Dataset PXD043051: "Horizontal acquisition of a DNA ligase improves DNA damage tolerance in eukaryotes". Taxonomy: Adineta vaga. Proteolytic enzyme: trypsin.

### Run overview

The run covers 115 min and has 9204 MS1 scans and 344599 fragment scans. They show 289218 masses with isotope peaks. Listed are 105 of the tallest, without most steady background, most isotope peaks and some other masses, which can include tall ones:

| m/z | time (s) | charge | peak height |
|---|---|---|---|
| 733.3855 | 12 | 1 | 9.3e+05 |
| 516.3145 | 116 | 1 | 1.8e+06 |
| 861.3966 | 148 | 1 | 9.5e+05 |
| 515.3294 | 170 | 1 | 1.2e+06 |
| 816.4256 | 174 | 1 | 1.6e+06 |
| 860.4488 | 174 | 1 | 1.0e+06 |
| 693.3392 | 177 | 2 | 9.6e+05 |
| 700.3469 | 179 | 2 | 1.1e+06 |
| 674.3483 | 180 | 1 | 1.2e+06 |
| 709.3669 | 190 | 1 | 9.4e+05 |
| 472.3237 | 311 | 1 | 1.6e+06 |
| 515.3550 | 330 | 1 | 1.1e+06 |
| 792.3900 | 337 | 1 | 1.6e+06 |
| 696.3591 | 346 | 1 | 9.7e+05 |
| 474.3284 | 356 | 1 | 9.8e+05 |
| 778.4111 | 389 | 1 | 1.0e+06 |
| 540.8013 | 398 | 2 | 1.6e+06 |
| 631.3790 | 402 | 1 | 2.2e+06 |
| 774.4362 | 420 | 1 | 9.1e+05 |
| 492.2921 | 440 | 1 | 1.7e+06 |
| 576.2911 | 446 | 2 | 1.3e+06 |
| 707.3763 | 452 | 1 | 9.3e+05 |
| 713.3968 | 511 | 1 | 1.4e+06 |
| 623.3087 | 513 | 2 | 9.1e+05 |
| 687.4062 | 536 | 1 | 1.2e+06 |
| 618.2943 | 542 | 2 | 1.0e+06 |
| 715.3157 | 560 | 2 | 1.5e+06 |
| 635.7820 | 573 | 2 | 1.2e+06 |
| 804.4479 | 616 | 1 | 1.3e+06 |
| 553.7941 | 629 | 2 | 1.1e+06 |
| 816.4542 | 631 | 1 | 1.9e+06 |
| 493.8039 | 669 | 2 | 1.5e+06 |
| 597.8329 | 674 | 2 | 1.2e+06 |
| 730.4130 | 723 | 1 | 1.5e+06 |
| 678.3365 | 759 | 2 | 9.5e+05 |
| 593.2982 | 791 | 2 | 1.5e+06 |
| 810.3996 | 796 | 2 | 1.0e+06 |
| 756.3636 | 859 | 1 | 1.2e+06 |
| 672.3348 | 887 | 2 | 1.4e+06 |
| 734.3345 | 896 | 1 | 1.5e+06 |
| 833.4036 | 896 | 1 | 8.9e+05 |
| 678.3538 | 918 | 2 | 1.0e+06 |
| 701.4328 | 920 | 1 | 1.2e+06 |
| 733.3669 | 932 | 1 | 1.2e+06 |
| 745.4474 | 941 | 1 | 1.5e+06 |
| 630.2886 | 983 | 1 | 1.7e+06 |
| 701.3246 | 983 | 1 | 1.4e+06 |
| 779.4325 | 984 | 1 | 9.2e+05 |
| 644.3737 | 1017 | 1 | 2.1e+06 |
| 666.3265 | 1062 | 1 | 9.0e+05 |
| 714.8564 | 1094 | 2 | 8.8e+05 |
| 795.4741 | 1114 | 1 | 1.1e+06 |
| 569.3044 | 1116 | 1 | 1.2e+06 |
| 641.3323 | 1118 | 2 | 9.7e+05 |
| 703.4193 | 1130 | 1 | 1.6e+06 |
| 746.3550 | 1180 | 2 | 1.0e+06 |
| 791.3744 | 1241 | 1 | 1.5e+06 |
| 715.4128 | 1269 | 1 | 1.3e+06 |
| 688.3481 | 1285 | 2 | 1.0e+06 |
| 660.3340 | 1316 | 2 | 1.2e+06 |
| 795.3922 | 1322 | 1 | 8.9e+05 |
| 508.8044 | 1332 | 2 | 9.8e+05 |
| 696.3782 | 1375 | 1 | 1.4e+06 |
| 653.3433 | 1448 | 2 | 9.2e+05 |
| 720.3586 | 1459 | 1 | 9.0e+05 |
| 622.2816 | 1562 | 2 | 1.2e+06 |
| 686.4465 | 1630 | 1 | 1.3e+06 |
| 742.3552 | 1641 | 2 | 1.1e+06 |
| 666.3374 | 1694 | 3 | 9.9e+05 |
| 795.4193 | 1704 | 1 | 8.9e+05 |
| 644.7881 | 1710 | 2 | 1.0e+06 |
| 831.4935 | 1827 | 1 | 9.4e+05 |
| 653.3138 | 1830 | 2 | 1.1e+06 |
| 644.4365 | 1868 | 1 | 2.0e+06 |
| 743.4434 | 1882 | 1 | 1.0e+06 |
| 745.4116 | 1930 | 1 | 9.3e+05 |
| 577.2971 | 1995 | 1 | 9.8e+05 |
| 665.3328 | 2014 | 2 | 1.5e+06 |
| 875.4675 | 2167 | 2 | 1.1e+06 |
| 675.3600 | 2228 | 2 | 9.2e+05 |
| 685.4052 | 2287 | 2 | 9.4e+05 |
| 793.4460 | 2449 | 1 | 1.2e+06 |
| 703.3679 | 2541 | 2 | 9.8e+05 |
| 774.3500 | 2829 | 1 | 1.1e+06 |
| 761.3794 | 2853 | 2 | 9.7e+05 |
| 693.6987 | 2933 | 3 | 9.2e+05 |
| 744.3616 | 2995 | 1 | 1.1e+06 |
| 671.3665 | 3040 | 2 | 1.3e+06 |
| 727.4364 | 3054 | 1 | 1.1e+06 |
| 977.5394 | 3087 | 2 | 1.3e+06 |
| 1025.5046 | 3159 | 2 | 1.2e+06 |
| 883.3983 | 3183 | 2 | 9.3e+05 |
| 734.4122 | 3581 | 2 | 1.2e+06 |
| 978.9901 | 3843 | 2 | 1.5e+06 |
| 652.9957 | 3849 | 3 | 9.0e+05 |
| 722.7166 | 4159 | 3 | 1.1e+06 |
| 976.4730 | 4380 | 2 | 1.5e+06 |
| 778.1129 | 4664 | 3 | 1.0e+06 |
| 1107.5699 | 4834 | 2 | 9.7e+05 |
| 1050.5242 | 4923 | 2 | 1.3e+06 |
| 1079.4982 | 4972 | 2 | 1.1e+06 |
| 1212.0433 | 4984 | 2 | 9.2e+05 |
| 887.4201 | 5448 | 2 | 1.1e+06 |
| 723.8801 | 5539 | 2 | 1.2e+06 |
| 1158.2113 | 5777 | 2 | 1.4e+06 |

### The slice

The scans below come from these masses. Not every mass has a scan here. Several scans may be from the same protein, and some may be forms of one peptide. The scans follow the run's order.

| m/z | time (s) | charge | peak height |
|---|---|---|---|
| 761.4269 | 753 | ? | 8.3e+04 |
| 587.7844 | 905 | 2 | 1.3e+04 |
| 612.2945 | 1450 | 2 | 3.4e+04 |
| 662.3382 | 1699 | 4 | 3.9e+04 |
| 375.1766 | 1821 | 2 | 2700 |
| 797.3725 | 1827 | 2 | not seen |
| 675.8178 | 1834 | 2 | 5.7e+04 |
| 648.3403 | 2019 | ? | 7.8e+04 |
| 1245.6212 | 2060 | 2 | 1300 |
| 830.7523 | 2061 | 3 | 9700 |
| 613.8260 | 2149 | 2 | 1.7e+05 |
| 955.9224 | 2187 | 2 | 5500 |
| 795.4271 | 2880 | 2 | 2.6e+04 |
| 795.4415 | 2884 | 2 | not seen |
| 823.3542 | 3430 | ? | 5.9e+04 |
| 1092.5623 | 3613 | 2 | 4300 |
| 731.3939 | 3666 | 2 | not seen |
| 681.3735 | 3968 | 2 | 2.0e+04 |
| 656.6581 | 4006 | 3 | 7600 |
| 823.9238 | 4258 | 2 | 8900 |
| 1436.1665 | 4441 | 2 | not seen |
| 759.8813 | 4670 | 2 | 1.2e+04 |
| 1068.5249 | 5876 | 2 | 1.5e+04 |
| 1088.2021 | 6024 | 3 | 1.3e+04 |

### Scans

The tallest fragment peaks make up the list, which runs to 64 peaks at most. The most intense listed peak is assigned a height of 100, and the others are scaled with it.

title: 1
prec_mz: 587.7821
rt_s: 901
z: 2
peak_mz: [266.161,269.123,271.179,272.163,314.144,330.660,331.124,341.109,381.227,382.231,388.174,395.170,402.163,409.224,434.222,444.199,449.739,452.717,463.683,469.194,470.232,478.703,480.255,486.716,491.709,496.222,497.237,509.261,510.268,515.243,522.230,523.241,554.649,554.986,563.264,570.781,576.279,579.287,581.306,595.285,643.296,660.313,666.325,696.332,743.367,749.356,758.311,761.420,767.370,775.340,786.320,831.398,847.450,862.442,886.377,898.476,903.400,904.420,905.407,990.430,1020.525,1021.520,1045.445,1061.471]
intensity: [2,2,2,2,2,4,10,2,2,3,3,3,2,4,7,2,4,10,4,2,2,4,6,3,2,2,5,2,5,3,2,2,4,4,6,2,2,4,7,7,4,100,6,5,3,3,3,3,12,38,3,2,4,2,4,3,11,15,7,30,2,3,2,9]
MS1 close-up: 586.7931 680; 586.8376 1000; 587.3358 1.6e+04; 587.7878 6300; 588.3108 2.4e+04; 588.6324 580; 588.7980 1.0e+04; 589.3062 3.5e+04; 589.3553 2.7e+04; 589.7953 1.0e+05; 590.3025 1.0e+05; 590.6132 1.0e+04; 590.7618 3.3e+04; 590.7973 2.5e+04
Fragment annotation:
272.163	b3
330.660	y5++
331.124	int(SQD)
388.174	y6++
402.163	int(ASQD)
434.222	y3
486.716	y8-H2O++
497.237	b5-H2O
515.243	b5
522.230	y9-H2O++
563.264	y4
643.296	y5-NH3
660.313	y5
758.311	y6-NH3
775.340	y6
886.377	y7-NH3
903.400	y7
990.430	y8
1061.471	y9
Peptide call: IASQDPEMQR
Estimated confidence: almost certain, 99%
From: ER membrane protein complex subunit 7 beta-sandwich domain-containing protein (EDS130_LOCUS3735, A0A813RA42, Adineta ricciae)

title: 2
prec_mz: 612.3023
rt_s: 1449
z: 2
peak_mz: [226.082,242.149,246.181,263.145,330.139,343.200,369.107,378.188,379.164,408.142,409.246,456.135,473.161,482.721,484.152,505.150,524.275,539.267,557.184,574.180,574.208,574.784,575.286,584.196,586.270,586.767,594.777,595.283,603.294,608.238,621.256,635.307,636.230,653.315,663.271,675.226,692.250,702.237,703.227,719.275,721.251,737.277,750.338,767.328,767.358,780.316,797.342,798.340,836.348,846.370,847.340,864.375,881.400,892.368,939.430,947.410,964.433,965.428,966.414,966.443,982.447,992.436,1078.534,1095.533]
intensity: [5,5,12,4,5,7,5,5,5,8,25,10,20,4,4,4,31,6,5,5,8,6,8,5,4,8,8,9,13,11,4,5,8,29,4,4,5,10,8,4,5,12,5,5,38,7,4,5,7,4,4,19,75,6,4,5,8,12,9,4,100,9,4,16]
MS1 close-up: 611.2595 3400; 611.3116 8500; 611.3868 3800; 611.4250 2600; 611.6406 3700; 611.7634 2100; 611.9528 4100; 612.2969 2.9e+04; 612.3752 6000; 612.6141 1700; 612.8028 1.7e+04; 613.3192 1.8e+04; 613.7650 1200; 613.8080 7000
Fragment annotation:
242.149	b3
246.181	y2
330.139	int(TNN)
343.200	b4
408.142	int(EDY)
409.246	y3
473.161	int(NNED)
482.721	y8-H2O++
524.275	y4
539.267	y9-H2O++
574.784	y10-H2O++
603.294	precursor-H2O++
635.307	y5-H2O
653.315	y5
750.338	y6-NH3
767.358	y6
797.342	b8-H2O
864.375	y7-NH3
881.400	y7
964.433	y8-H2O
965.428	y8-NH3
982.447	y8
1095.533	y9
Peptide call: GALTNNEDYVK
Estimated confidence: almost certain, 99%
From: a variant or close relative of Uridine 5'-monophosphate synthase (XAT740_LOCUS47192, A0A816AGT1, Adineta ricciae)

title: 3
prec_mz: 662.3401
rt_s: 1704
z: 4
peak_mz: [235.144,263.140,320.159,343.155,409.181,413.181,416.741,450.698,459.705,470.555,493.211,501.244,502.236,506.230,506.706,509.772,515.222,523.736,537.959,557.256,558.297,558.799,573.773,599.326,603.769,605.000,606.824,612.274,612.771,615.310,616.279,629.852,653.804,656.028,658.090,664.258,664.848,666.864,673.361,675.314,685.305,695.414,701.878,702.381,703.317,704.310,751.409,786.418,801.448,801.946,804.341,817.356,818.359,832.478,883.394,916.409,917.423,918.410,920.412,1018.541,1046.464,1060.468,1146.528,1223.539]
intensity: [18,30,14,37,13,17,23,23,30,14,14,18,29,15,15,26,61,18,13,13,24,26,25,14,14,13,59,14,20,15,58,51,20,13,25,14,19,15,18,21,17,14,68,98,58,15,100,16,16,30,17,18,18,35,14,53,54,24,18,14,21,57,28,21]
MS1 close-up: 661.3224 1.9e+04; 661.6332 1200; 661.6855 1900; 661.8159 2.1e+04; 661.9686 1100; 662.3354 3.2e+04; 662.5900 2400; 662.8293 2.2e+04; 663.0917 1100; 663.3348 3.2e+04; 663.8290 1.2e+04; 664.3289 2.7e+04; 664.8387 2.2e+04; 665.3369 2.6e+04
Fragment annotation:
343.155	b7-H2O++
409.181	b8++
416.741	y7++
450.698	b9-H2O++
459.705	b9++
502.236	b5
515.222	b10-NH3++
523.736	b10++
616.279	b6
658.090	precursor-NH3++++
675.314	a7
685.305	b7-H2O
695.414	y6
703.317	b7
817.356	b8
818.359	b8 M+1
832.478	y7
918.410	b9
1046.464	b10
Peptide call: RNSGSNSNTQLVGSPTDVHGHLLQK
Estimated confidence: highly likely, 90%
From: MI domain-containing protein (JYZ213_LOCUS43271, A0A815T748, Adineta steineri)

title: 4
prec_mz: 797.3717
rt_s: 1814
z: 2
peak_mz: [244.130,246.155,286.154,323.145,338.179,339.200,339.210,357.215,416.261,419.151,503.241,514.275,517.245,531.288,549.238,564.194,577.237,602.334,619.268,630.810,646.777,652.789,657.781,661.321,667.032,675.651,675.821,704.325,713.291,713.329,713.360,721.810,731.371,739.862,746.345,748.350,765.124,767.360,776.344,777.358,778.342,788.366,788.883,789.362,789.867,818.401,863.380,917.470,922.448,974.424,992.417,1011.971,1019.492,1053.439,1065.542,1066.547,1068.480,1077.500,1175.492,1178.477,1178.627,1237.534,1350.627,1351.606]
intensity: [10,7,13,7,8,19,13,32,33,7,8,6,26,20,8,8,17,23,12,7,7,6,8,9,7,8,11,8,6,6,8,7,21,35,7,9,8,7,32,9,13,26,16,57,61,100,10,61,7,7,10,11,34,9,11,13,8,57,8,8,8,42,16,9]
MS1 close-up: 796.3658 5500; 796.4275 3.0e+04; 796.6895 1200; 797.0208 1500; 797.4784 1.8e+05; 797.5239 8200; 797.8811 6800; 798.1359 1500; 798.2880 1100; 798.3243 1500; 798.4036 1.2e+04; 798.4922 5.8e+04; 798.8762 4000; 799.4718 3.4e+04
Fragment annotation:
244.130	b2
286.154	y2-NH3
339.200	b3-H2O
357.215	b3
416.261	y3
517.245	b4
531.288	y4
602.334	y5
619.268	y10++
675.821	y11++
713.360	y6-H2O
731.371	y6
739.862	y12++
748.350	a6
776.344	b6
788.366	precursor-H2O++
818.401	y7
863.380	b7
917.470	y8
992.417	b8
1077.500	y9
1178.477	b10
1237.534	y10
1350.627	y11
Peptide call: DKLC(cam)C(cam)VSEADIQR
Estimated confidence: almost certain, 99%
From: Uncharacterized protein (IZO911_LOCUS27220, A0A819HP08, Adineta steineri)

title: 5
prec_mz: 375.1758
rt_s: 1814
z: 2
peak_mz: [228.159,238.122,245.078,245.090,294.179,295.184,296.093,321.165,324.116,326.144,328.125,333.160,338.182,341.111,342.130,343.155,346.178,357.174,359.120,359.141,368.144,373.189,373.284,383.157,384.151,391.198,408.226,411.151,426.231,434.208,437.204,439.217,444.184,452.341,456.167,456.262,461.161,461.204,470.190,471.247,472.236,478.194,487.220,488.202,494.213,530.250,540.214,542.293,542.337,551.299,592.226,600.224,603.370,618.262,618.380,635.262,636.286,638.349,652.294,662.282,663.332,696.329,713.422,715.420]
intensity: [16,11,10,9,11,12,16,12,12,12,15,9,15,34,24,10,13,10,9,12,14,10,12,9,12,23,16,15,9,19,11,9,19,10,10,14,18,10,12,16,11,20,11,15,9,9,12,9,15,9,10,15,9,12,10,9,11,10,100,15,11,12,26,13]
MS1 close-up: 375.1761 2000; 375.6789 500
Fragment annotation: -
Peptide call: unidentified

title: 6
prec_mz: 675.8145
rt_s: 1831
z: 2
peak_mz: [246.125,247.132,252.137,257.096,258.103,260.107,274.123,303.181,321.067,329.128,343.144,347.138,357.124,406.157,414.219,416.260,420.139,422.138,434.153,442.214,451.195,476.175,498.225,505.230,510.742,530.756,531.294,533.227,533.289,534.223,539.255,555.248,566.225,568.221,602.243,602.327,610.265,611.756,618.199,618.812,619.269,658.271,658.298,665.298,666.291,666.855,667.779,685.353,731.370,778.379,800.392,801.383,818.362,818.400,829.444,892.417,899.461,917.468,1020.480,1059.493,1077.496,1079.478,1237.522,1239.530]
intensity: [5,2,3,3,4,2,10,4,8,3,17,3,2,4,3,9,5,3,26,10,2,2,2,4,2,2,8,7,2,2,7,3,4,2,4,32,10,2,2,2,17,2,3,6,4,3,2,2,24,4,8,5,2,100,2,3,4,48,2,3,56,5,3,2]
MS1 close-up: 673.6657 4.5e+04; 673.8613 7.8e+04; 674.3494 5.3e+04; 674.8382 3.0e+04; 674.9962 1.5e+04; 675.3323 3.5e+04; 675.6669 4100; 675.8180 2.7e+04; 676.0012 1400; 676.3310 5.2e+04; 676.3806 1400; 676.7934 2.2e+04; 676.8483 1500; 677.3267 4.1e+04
Relative to scan 4, the neutral mass is about 243.11 Da lighter. The peaks in common include that scan's y4, y5, y6, y7, y8, y9, y10 and y10++. Shifted by that mass: scan 4's b4 to 274.123 (b2 here), b6 to 533.227 (b4 here).
Fragment annotation:
246.125	a2
260.107	int(C(cam)V)
274.123	b2
303.181	y2
321.067	int(C(cam)C(cam))
329.128	int(C(cam)VS-H2O)
347.138	int(C(cam)VS)
406.157	a3
416.260	y3
420.139	int(C(cam)C(cam)V)
434.153	b3
505.230	a4
531.294	y4
533.227	b4
539.255	y9++
602.243	b5-H2O
602.327	y5
610.265	y10-H2O++
619.269	y10++
731.370	y6
800.392	y7-H2O
801.383	y7-NH3
818.400	y7
899.461	y8-H2O
917.468	y8
1059.493	y9-H2O
1077.496	y9
1237.522	y10
Peptide call: LC(cam)C(cam)VSEADIQR
Estimated confidence: almost certain, 99%
From: Uncharacterized protein (IZO911_LOCUS27220, A0A819HP08, Adineta steineri)

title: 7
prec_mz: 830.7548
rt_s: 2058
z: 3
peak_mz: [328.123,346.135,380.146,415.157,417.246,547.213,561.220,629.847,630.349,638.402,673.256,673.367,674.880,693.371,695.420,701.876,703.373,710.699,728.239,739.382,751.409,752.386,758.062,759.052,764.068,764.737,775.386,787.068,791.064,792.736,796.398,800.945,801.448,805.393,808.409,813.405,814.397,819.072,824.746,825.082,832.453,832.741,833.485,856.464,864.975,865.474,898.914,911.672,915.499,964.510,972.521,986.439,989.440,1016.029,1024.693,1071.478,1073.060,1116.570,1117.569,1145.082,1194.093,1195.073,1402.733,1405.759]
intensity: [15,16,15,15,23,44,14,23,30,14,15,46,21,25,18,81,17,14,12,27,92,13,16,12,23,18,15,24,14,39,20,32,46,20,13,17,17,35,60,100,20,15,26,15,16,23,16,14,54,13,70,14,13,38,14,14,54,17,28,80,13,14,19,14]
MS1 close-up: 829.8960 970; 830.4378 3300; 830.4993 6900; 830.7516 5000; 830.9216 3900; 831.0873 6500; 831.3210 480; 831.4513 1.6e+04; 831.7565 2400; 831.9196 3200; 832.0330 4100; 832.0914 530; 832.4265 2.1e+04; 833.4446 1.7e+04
Fragment annotation:
328.123	b4-H2O
346.135	b4
547.213	b6
638.402	y5
695.420	y6
792.736	y23+++
800.945	y15++
801.448	y15++ M+1
824.746	precursor-H2O+++
825.082	precursor-NH3+++
856.464	y16-NH3++
864.975	y16++
865.474	y16++ M+1
915.499	y17++
972.521	y18++
986.439	b20-H2O++
1016.029	y19++
1073.060	y20++
1116.570	y21++
1145.082	y22++
Peptide call: NSGSNSNTQLVGSPTDVHGHLLQK
Estimated confidence: highly likely, 90%
From: MI domain-containing protein (JYZ213_LOCUS43271, A0A815T748, Adineta steineri)

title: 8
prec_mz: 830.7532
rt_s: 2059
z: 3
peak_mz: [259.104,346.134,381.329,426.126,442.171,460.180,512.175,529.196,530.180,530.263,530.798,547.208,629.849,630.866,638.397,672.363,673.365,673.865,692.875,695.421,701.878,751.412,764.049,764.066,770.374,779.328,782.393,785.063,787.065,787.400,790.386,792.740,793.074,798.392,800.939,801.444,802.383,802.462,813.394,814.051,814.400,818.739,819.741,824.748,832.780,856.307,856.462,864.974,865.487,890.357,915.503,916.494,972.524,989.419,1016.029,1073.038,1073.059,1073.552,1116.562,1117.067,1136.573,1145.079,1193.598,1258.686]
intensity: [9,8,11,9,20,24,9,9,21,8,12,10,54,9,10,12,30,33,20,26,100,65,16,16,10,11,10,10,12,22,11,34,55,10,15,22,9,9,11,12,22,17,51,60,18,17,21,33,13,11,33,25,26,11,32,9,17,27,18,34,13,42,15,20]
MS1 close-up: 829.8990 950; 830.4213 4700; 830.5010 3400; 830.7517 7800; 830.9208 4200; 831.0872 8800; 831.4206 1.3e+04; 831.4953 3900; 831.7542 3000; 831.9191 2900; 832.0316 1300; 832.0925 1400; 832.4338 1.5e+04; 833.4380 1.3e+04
Same precursor as scan 7 and at about the same time. Shared peaks include that scan's y15++, y16++, y17++, y18++, y19++, y20++, y21++ and y22++.
Fragment annotation:
259.104	b3
346.134	b4
442.171	b5-H2O
460.180	b5
529.196	b6-H2O
530.180	b6-NH3
547.208	b6
638.397	y5
695.421	y6
800.939	y15++
801.444	y15++ M+1
824.748	precursor-H2O+++
856.462	y16-NH3++
864.974	y16++
890.357	b9
915.503	y17++
972.524	y18++
1016.029	y19++
1073.059	y20++
1073.552	y20++ M+1
1116.562	y21++
1117.067	y21++ M+1
1136.573	y22-NH3++
1145.079	y22++
Peptide call: NSGSNSNTQLVGSPTDVHGHLLQK
Estimated confidence: highly likely, 90%
From: MI domain-containing protein (JYZ213_LOCUS43271, A0A815T748, Adineta steineri)

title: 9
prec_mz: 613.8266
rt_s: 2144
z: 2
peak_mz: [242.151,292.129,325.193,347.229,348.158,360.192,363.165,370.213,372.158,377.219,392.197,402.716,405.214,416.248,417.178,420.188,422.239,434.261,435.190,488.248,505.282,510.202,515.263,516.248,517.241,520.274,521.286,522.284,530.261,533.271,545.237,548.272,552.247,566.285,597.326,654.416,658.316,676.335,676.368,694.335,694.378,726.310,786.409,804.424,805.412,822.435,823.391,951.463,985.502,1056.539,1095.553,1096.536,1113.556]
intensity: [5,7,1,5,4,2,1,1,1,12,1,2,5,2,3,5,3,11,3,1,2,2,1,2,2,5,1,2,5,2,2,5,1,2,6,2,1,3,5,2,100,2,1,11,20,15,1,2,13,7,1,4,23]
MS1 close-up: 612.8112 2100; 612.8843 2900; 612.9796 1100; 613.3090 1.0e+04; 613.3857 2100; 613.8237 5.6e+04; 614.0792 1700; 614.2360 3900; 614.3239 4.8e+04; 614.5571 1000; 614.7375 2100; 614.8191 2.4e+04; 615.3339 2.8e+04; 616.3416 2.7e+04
Fragment annotation: -
Peptide call: none found

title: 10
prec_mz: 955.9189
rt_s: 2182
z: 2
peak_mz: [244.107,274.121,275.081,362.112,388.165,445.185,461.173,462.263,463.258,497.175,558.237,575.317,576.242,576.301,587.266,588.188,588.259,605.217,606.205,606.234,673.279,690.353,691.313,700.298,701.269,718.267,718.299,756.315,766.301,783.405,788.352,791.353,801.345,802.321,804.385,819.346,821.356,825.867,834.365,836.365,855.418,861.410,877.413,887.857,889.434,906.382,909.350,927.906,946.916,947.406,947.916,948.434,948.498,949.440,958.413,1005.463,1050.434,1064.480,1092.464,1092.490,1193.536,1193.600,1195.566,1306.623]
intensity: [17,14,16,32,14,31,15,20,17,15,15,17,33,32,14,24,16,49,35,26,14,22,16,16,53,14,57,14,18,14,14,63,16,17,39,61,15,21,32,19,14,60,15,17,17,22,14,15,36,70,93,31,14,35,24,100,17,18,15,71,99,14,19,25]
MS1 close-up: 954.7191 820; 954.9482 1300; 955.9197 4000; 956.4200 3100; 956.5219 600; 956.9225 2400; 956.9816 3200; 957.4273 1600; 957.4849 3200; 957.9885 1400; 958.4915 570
Fragment annotation:
244.107	b2
274.121	int(WS)
275.081	int(NC(cam))
362.112	int(SNC(cam))
388.165	int(WSN)
445.185	b4
462.263	y4
576.301	y5
588.188	b5-NH3
588.259	y12-H2O++
605.217	b5
690.353	y6
700.298	b6-H2O
701.269	b6-NH3
718.299	b6
791.353	a7
801.345	b7-H2O
802.321	b7-NH3
804.385	y7
819.346	b7
825.867	y16-NH3++
834.365	y16++
861.410	y8
906.382	b8
946.916	precursor-H2O++
947.406	precursor-NH3++
947.916	precursor-NH3++ M+1
948.434	y9
949.440	y9 M+1
1005.463	y10
1050.434	b10
1092.490	y11
1193.536	y12
1306.623	y13
Peptide call: GWSNC(cam)LTSGSGNNNSIDK
Estimated confidence: almost certain, 99%
From: Chromatin modification-related protein MEAF6 (EDS130_LOCUS11899, A0A814CHF7, Adineta ricciae)

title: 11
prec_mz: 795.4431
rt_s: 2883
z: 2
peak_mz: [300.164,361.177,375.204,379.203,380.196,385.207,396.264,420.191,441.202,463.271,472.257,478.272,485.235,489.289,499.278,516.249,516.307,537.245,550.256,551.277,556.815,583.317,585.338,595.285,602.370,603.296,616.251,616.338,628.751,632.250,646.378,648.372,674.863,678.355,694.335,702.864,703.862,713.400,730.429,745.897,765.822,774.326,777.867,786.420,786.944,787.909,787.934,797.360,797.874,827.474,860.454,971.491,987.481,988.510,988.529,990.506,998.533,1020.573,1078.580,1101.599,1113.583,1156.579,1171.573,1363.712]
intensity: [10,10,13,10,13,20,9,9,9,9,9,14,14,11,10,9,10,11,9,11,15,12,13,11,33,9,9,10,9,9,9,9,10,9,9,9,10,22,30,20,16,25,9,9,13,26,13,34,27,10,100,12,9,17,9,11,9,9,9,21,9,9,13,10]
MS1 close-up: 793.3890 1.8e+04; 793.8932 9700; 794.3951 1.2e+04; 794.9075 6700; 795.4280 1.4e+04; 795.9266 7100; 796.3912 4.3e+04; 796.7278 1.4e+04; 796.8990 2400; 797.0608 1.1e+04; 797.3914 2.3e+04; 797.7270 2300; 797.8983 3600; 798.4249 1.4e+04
Fragment annotation:
375.204	int(NFI)
379.203	y3
472.257	b4-NH3
478.272	y4
489.289	b4
556.815	b10++
585.338	b5-NH3
602.370	b5
616.338	y11-NH3++
713.400	b6-NH3
730.429	b6
786.420	precursor-H2O++
786.944	precursor-NH3++
827.474	b7
860.454	y8
971.491	y9-NH3
988.510	y9
1101.599	y10
Peptide call: KVNFIQPGEVVTMK
Estimated confidence: highly likely, 90%
From: ER membrane protein complex subunit 7 beta-sandwich domain-containing protein (EDS130_LOCUS3735, A0A813RA42, Adineta ricciae)

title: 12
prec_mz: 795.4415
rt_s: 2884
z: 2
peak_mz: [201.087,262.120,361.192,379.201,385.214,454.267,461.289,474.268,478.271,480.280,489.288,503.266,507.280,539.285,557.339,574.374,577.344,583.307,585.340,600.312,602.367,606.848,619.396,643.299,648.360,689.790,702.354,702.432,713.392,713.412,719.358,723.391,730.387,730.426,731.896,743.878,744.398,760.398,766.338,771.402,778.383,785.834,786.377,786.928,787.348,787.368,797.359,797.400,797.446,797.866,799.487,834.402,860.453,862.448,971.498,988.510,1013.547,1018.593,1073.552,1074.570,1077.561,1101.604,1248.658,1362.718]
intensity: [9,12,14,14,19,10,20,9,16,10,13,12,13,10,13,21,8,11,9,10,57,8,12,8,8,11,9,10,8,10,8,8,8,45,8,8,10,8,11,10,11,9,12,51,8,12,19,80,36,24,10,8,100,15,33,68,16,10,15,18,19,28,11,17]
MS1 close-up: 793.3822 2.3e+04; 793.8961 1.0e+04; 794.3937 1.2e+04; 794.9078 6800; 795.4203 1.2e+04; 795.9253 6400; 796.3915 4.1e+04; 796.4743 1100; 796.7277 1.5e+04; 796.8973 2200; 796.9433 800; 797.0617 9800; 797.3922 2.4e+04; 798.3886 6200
Same precursor as scan 11 and at about the same time. The peaks in common include that scan's b4, b5, b6, y3, y4, y8, y9 and y10.
Fragment annotation:
262.120	int(NF)
361.192	y3-H2O
379.201	y3
461.289	a4
478.271	y4
489.288	b4
503.266	int(NFIQ)
507.280	b9++
574.374	a5
577.344	y5
583.307	int(PGEVVT)
585.340	b5-NH3
602.367	b5
648.360	b12-NH3++
702.432	a6
713.392	b6-NH3
730.426	b6
786.928	precursor-NH3++
860.453	y8
971.498	y9-NH3
988.510	y9
1013.547	b9
1101.604	y10
1248.658	y11
1362.718	y12
Peptide call: KVNFIQPGEVVTMK
Estimated confidence: almost certain, 99%
From: ER membrane protein complex subunit 7 beta-sandwich domain-containing protein (EDS130_LOCUS3735, A0A813RA42, Adineta ricciae)

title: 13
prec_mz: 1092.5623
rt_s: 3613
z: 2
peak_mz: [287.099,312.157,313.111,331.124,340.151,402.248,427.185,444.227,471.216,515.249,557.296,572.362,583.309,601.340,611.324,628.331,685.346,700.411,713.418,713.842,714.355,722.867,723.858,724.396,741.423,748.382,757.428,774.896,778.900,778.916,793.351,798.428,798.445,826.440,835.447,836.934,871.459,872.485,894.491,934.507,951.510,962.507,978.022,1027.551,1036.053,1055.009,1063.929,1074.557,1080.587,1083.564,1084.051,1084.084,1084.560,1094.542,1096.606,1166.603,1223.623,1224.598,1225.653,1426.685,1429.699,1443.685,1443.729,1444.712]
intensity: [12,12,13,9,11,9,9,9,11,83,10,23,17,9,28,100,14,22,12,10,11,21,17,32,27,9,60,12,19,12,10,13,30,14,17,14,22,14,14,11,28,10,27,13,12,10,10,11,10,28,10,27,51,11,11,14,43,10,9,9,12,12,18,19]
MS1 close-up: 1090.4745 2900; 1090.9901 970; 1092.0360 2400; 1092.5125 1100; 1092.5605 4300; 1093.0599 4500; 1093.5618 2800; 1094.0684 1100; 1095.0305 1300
Fragment annotation: -
Peptide call: unidentified

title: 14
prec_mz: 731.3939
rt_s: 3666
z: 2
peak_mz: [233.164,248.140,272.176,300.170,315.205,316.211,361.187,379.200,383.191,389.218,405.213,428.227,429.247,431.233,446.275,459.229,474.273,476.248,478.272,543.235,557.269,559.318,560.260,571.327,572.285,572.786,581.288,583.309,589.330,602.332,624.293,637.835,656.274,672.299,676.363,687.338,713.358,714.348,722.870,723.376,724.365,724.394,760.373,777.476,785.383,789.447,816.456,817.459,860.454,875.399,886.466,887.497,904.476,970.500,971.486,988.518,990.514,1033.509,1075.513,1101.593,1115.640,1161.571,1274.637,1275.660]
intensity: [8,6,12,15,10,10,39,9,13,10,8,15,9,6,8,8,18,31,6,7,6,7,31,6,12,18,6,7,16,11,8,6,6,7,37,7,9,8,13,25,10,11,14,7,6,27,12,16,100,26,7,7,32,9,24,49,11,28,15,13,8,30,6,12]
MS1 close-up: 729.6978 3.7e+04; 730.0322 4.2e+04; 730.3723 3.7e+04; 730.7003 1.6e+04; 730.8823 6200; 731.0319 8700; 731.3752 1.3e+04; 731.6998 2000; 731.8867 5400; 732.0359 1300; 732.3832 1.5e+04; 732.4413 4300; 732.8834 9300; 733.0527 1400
Relative to scan 12, this peptide measures about 128.10 Da lighter. Shared peaks include that scan's y3, y4, y8, y9 and y10. Moved by the same mass: scan 12's b4 to 361.187 (b3 here), b5 to 474.273 (b4 here), b6 to 602.332 (b5 here).
Fragment annotation:
361.187	b3
379.200	y3
383.191	int(PGEV)
389.218	int(FIQ)
431.233	int(VVTM)
446.275	a4
474.273	b4
478.272	y4
559.318	y5-H2O
583.309	int(PGEVVT)
602.332	b5
722.870	precursor-NH3++
860.454	y8
970.500	y9-H2O
971.486	y9-NH3
988.518	y9
1101.593	y10
Peptide call: VNFIQPGEVVTMK
Estimated confidence: highly likely, 90%
From: ER membrane protein complex subunit 7 beta-sandwich domain-containing protein (EDS130_LOCUS3735, A0A813RA42, Adineta ricciae)

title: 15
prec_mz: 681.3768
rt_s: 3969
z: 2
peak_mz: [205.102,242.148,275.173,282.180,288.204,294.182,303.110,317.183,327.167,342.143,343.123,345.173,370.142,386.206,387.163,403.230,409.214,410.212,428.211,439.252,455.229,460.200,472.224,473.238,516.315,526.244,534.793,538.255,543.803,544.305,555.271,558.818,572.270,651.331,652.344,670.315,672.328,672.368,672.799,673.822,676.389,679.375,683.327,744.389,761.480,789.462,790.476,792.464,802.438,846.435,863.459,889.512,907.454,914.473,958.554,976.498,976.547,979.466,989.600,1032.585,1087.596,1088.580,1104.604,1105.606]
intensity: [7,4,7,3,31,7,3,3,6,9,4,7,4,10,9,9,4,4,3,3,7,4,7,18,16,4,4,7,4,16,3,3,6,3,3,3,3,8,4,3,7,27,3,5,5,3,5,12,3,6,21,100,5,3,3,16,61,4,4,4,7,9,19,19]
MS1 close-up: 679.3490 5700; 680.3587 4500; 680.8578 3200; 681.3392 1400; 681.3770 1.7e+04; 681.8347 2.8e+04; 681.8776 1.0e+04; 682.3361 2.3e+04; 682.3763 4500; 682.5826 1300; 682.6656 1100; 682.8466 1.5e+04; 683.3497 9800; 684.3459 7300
Fragment annotation:
242.148	int(IQ)
288.204	y2
386.206	b4
403.230	y3
455.229	b5-H2O
473.238	b5
516.315	y4
543.803	y9-H2O++
672.368	precursor-H2O++
679.375	y5
792.464	y6
846.435	b8
889.512	y7
976.547	y8
1104.604	y9
1105.606	y9 M+1
Peptide call: SGIQSPIYIDLR
Estimated confidence: almost certain, 99%
From: Uridine 5'-monophosphate synthase (XAT740_LOCUS47192, A0A816AGT1, Adineta ricciae)

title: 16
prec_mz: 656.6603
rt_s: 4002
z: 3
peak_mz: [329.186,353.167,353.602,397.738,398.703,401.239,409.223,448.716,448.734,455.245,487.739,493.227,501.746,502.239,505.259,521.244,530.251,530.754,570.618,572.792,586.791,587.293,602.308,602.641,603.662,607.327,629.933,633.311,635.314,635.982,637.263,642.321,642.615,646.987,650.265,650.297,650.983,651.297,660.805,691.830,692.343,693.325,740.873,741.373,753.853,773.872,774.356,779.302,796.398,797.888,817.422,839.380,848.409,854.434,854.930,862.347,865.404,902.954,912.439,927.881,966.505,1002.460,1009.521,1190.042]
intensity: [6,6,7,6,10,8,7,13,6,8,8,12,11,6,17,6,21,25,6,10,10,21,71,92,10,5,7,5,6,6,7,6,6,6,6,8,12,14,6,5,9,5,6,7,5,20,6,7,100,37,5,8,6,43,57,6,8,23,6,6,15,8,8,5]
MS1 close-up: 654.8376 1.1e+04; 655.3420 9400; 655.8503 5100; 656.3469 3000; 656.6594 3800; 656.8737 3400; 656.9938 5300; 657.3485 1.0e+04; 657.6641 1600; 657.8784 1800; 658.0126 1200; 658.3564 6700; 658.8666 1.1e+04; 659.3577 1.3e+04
Fragment annotation:
398.703	y6++
409.223	int(THGI)
455.245	y7++
493.227	b8-NH3++
501.746	b8++
521.244	b9-H2O++
530.251	b9++
530.754	b9++ M+1
586.791	b10++
602.308	y15+++
602.641	y15+++ M+1
607.327	a5
635.314	b5
650.297	int(PNYFQ)
650.983	precursor-NH3+++
692.343	b12++
740.873	y12++
741.373	y12++ M+1
773.872	b13++
796.398	y6
797.888	y13++
854.434	y14++
854.930	y14++ M+1
865.404	b7
902.954	y15++
966.505	y8
1002.460	b8
Peptide call: YPLNFETHGIPNYFQK
Estimated confidence: almost certain, 99%
From: ER membrane protein complex subunit 7 beta-sandwich domain-containing protein (EDS130_LOCUS3735, A0A813RA42, Adineta ricciae)

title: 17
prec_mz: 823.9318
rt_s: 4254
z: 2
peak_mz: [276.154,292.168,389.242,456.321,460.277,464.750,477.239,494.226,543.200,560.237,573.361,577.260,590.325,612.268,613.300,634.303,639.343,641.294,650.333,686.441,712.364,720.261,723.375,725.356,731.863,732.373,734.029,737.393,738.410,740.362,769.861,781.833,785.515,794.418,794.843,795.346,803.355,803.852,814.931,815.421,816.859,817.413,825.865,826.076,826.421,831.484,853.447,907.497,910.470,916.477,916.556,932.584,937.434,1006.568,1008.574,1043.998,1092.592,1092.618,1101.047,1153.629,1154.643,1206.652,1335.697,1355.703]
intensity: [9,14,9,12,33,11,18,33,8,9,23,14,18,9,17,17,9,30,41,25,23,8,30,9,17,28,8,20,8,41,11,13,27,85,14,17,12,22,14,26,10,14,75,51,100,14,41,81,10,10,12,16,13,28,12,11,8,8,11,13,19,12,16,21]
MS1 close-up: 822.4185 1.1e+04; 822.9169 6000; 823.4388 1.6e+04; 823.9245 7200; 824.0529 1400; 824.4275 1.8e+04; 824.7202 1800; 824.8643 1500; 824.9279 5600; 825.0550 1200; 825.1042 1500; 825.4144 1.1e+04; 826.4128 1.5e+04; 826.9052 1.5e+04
Fragment annotation:
292.168	b2
477.239	y4
494.226	b4
590.325	y5
613.300	a5
641.294	b5
712.364	a6
737.393	y6
740.362	b6
794.418	y7
814.931	precursor-H2O++
815.421	precursor-NH3++
853.447	b7
907.497	y8
910.470	b8
1006.568	y9
1153.629	y10
1154.643	y10 M+1
1355.703	y12
Peptide call: KYSN(deam)FVIGFISQSR
Estimated confidence: almost certain, 98%
From: Uridine 5'-monophosphate synthase (XAT740_LOCUS47192, A0A816AGT1, Adineta ricciae)

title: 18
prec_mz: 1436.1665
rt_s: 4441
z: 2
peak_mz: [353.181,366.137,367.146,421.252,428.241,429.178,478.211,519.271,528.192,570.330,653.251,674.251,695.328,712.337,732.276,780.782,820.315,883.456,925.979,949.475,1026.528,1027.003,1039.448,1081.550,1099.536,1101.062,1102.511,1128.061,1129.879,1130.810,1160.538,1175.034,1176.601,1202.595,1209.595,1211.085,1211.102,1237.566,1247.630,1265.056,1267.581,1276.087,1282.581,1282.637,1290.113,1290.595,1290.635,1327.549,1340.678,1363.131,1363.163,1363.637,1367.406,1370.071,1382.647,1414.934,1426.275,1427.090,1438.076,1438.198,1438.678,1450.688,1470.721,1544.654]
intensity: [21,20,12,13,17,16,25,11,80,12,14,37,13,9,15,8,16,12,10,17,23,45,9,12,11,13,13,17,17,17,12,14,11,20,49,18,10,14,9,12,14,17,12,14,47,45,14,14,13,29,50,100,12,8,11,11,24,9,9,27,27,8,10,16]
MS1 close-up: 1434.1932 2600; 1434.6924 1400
Fragment annotation: -
Peptide call: not identified

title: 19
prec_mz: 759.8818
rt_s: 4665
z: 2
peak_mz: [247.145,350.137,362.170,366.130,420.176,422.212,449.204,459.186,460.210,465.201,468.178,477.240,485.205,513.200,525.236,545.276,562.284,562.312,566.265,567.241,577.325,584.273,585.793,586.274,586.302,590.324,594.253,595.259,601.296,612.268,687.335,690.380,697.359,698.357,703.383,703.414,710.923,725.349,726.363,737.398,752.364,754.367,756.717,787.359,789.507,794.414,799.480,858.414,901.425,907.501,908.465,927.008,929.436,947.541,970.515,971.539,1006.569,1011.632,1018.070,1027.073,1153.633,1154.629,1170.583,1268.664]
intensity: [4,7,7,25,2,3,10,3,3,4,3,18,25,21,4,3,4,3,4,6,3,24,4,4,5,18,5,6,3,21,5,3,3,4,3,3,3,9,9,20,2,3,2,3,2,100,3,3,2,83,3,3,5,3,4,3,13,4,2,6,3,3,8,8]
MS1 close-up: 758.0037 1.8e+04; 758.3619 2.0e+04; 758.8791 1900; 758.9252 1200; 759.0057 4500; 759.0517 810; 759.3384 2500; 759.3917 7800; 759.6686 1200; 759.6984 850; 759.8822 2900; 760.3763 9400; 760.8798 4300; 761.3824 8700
Compared with scan 17, the neutral mass is about 128.10 Da lighter. Recurring here: that scan's y4, y5, y6, y7, y8, y9 and y10. Moved by the same mass: scan 17's b4 to 366.130 (b3 here), b5 to 513.200 (b4 here), b6 to 612.268 (b5 here), b7 to 725.349 (b6 here).
Fragment annotation:
247.145	int(FV)
350.137	int(SN(deam)F)
362.170	int(N(deam)FV)
366.130	b3
449.204	int(SN(deam)FV)
460.210	y4-NH3
477.240	y4
485.205	a4
513.200	b4
577.325	y10++
584.273	a5
590.324	y5
594.253	b5-H2O
612.268	b5
697.359	a6
725.349	b6
737.398	y6
794.414	y7
907.501	y8
929.436	b8
1006.569	y9
1153.633	y10
1154.629	y10 M+1
1268.664	y11
Peptide call: YSN(deam)FVIGFISQSR
Estimated confidence: almost certain, 99%
From: Uridine 5'-monophosphate synthase (XAT740_LOCUS47192, A0A816AGT1, Adineta ricciae)

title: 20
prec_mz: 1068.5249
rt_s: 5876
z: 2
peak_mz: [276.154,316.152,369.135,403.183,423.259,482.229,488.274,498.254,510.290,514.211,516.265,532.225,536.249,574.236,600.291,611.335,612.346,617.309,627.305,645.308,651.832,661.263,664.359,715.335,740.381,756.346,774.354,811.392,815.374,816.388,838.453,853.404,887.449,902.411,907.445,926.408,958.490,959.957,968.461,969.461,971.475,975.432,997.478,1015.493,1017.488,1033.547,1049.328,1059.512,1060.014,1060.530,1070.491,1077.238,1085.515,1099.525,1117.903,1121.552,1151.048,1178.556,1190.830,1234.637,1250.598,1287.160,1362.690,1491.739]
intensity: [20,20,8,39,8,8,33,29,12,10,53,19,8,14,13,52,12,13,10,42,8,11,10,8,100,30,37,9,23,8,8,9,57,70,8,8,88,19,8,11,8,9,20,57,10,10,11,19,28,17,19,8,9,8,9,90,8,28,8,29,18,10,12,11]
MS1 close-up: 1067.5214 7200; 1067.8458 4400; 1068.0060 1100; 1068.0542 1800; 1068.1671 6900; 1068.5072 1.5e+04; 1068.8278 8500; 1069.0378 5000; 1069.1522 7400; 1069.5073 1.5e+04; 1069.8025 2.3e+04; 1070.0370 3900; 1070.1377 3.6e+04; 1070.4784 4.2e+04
Fragment annotation:
316.152	int(LSD)
403.183	b4
423.259	y3
488.274	a5
498.254	b5-H2O
510.290	y4
516.265	b5
611.335	y5
617.309	a6
627.305	b6-H2O
645.308	b6
740.381	y6
756.346	b7-H2O
774.354	b7
887.449	y7
902.411	b8
958.490	y8
959.957	y16-NH3++
968.461	y16++
997.478	b9-H2O
1015.493	b9
1059.512	precursor-H2O++
1060.014	precursor-NH3++
1121.552	y9
1178.556	b10
1234.637	y10
1362.690	y11
1491.739	y12
Peptide call: SLSDIEEQIYAFETSYLK
Estimated confidence: almost certain, 99%
From: Chromatin modification-related protein MEAF6 (EDS130_LOCUS11899, A0A814CHF7, Adineta ricciae)

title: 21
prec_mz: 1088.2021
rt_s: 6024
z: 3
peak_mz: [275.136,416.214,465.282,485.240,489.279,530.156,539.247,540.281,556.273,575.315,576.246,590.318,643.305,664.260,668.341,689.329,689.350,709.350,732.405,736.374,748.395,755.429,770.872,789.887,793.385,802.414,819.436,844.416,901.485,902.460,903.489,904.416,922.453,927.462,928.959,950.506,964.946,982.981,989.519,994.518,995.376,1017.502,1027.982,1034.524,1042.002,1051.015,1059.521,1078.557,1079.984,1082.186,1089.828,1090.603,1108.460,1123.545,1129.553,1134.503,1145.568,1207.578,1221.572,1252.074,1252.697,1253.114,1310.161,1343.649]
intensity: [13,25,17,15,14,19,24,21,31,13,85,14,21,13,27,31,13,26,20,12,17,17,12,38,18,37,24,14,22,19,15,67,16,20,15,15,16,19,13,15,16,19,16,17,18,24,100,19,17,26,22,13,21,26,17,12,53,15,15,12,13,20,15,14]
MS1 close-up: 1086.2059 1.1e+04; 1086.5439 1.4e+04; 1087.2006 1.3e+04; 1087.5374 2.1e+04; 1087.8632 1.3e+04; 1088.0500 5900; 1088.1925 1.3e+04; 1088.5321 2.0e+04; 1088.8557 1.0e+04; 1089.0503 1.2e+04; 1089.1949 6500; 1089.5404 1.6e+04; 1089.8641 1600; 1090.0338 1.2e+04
Fragment annotation:
485.240	b4
539.247	b5-NH3
540.281	int(PNLNT)
556.273	b5
643.305	b6
732.405	y7
789.887	y15++
904.416	b8
950.506	y9
1017.502	b9
1051.015	y20-NH3++
1059.521	y20++
1123.545	y21++
1145.568	b10
Peptide call: DLQQASNFLQPNLNTPDIGDMFANIFGGPK
Estimated confidence: highly likely, 90%
From: ER membrane protein complex subunit 7 beta-sandwich domain-containing protein (EDS130_LOCUS3735, A0A813RA42, Adineta ricciae)
Likely co-fragmented peptide: NYDGDVQSDIVAQGYGSLGLMSSVLIC(cam)PDGK [z=3] - y4 416.214, y5 576.246, b6 664.260, y6 689.329, y7 802.414, y8 901.485

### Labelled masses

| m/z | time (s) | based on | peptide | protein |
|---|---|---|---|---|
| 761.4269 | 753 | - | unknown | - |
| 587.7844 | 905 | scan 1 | IASQDPEMQR | ER membrane protein complex subunit 7 beta-sandwich domain-containing protein (A0A813RA42) |
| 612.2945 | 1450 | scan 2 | GALTNNEDYVK | a variant or close relative of Uridine 5'-monophosphate synthase (A0A816AGT1) |
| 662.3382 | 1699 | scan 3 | RNSGSNSNTQLVGSPTDVHGHLLQK | MI domain-containing protein (A0A815T748) |
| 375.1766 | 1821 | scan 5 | unknown | - |
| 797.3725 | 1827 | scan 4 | DKLC(cam)C(cam)VSEADIQR | Uncharacterized protein (A0A819HP08) |
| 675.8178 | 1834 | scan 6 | LC(cam)C(cam)VSEADIQR | Uncharacterized protein (A0A819HP08) |
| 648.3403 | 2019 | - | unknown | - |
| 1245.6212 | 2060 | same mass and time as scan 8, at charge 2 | NSGSNSNTQLVGSPTDVHGHLLQK | MI domain-containing protein (A0A815T748) |
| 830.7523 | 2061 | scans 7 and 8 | NSGSNSNTQLVGSPTDVHGHLLQK | MI domain-containing protein (A0A815T748) |
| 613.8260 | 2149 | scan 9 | unknown | - |
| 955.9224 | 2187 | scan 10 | GWSNC(cam)LTSGSGNNNSIDK | Chromatin modification-related protein MEAF6 (A0A814CHF7) |
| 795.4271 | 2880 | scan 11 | KVNFIQPGEVVTMK | ER membrane protein complex subunit 7 beta-sandwich domain-containing protein (A0A813RA42) |
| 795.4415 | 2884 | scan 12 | KVNFIQPGEVVTMK | ER membrane protein complex subunit 7 beta-sandwich domain-containing protein (A0A813RA42) |
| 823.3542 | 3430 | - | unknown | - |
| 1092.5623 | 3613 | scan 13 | unknown | - |
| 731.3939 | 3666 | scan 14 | VNFIQPGEVVTMK | ER membrane protein complex subunit 7 beta-sandwich domain-containing protein (A0A813RA42) |
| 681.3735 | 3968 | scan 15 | SGIQSPIYIDLR | Uridine 5'-monophosphate synthase (A0A816AGT1) |
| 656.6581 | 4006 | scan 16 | YPLNFETHGIPNYFQK | ER membrane protein complex subunit 7 beta-sandwich domain-containing protein (A0A813RA42) |
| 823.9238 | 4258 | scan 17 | KYSN(deam)FVIGFISQSR | Uridine 5'-monophosphate synthase (A0A816AGT1) |
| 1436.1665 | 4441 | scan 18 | unknown | - |
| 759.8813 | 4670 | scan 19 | YSN(deam)FVIGFISQSR | Uridine 5'-monophosphate synthase (A0A816AGT1) |
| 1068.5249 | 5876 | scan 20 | SLSDIEEQIYAFETSYLK | Chromatin modification-related protein MEAF6 (A0A814CHF7) |
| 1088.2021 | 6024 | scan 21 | DLQQASNFLQPNLNTPDIGDMFANIFGGPK | ER membrane protein complex subunit 7 beta-sandwich domain-containing protein (A0A813RA42) |

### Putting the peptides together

- Scans 1, 11, 12, 14, 16 and 21: 5 peptides of ER membrane protein complex subunit 7 beta-sandwich domain-containing protein (EDS130_LOCUS3735, A0A813RA42, Adineta ricciae). These scans cover residues 150-179 and 210-249 of its 283 residues.
- Scans 2, 15, 17 and 19: 4 peptides of Uridine 5'-monophosphate synthase (XAT740_LOCUS47192, A0A816AGT1, Adineta ricciae) or of its close relatives.
- Scans 3, 7 and 8: 2 peptides of MI domain-containing protein (JYZ213_LOCUS43271, A0A815T748, Adineta steineri). These scans cover residues 53-77 of its 469 residues.
- Scans 4 and 6: 2 peptides of Uncharacterized protein (IZO911_LOCUS27220, A0A819HP08, Adineta steineri). These scans cover residues 73-85 of its 99 residues.
- Scans 10 and 20: 2 peptides of Chromatin modification-related protein MEAF6 (EDS130_LOCUS11899, A0A814CHF7, Adineta ricciae). These scans cover residues 74-91 and 102-119 of its 569 residues.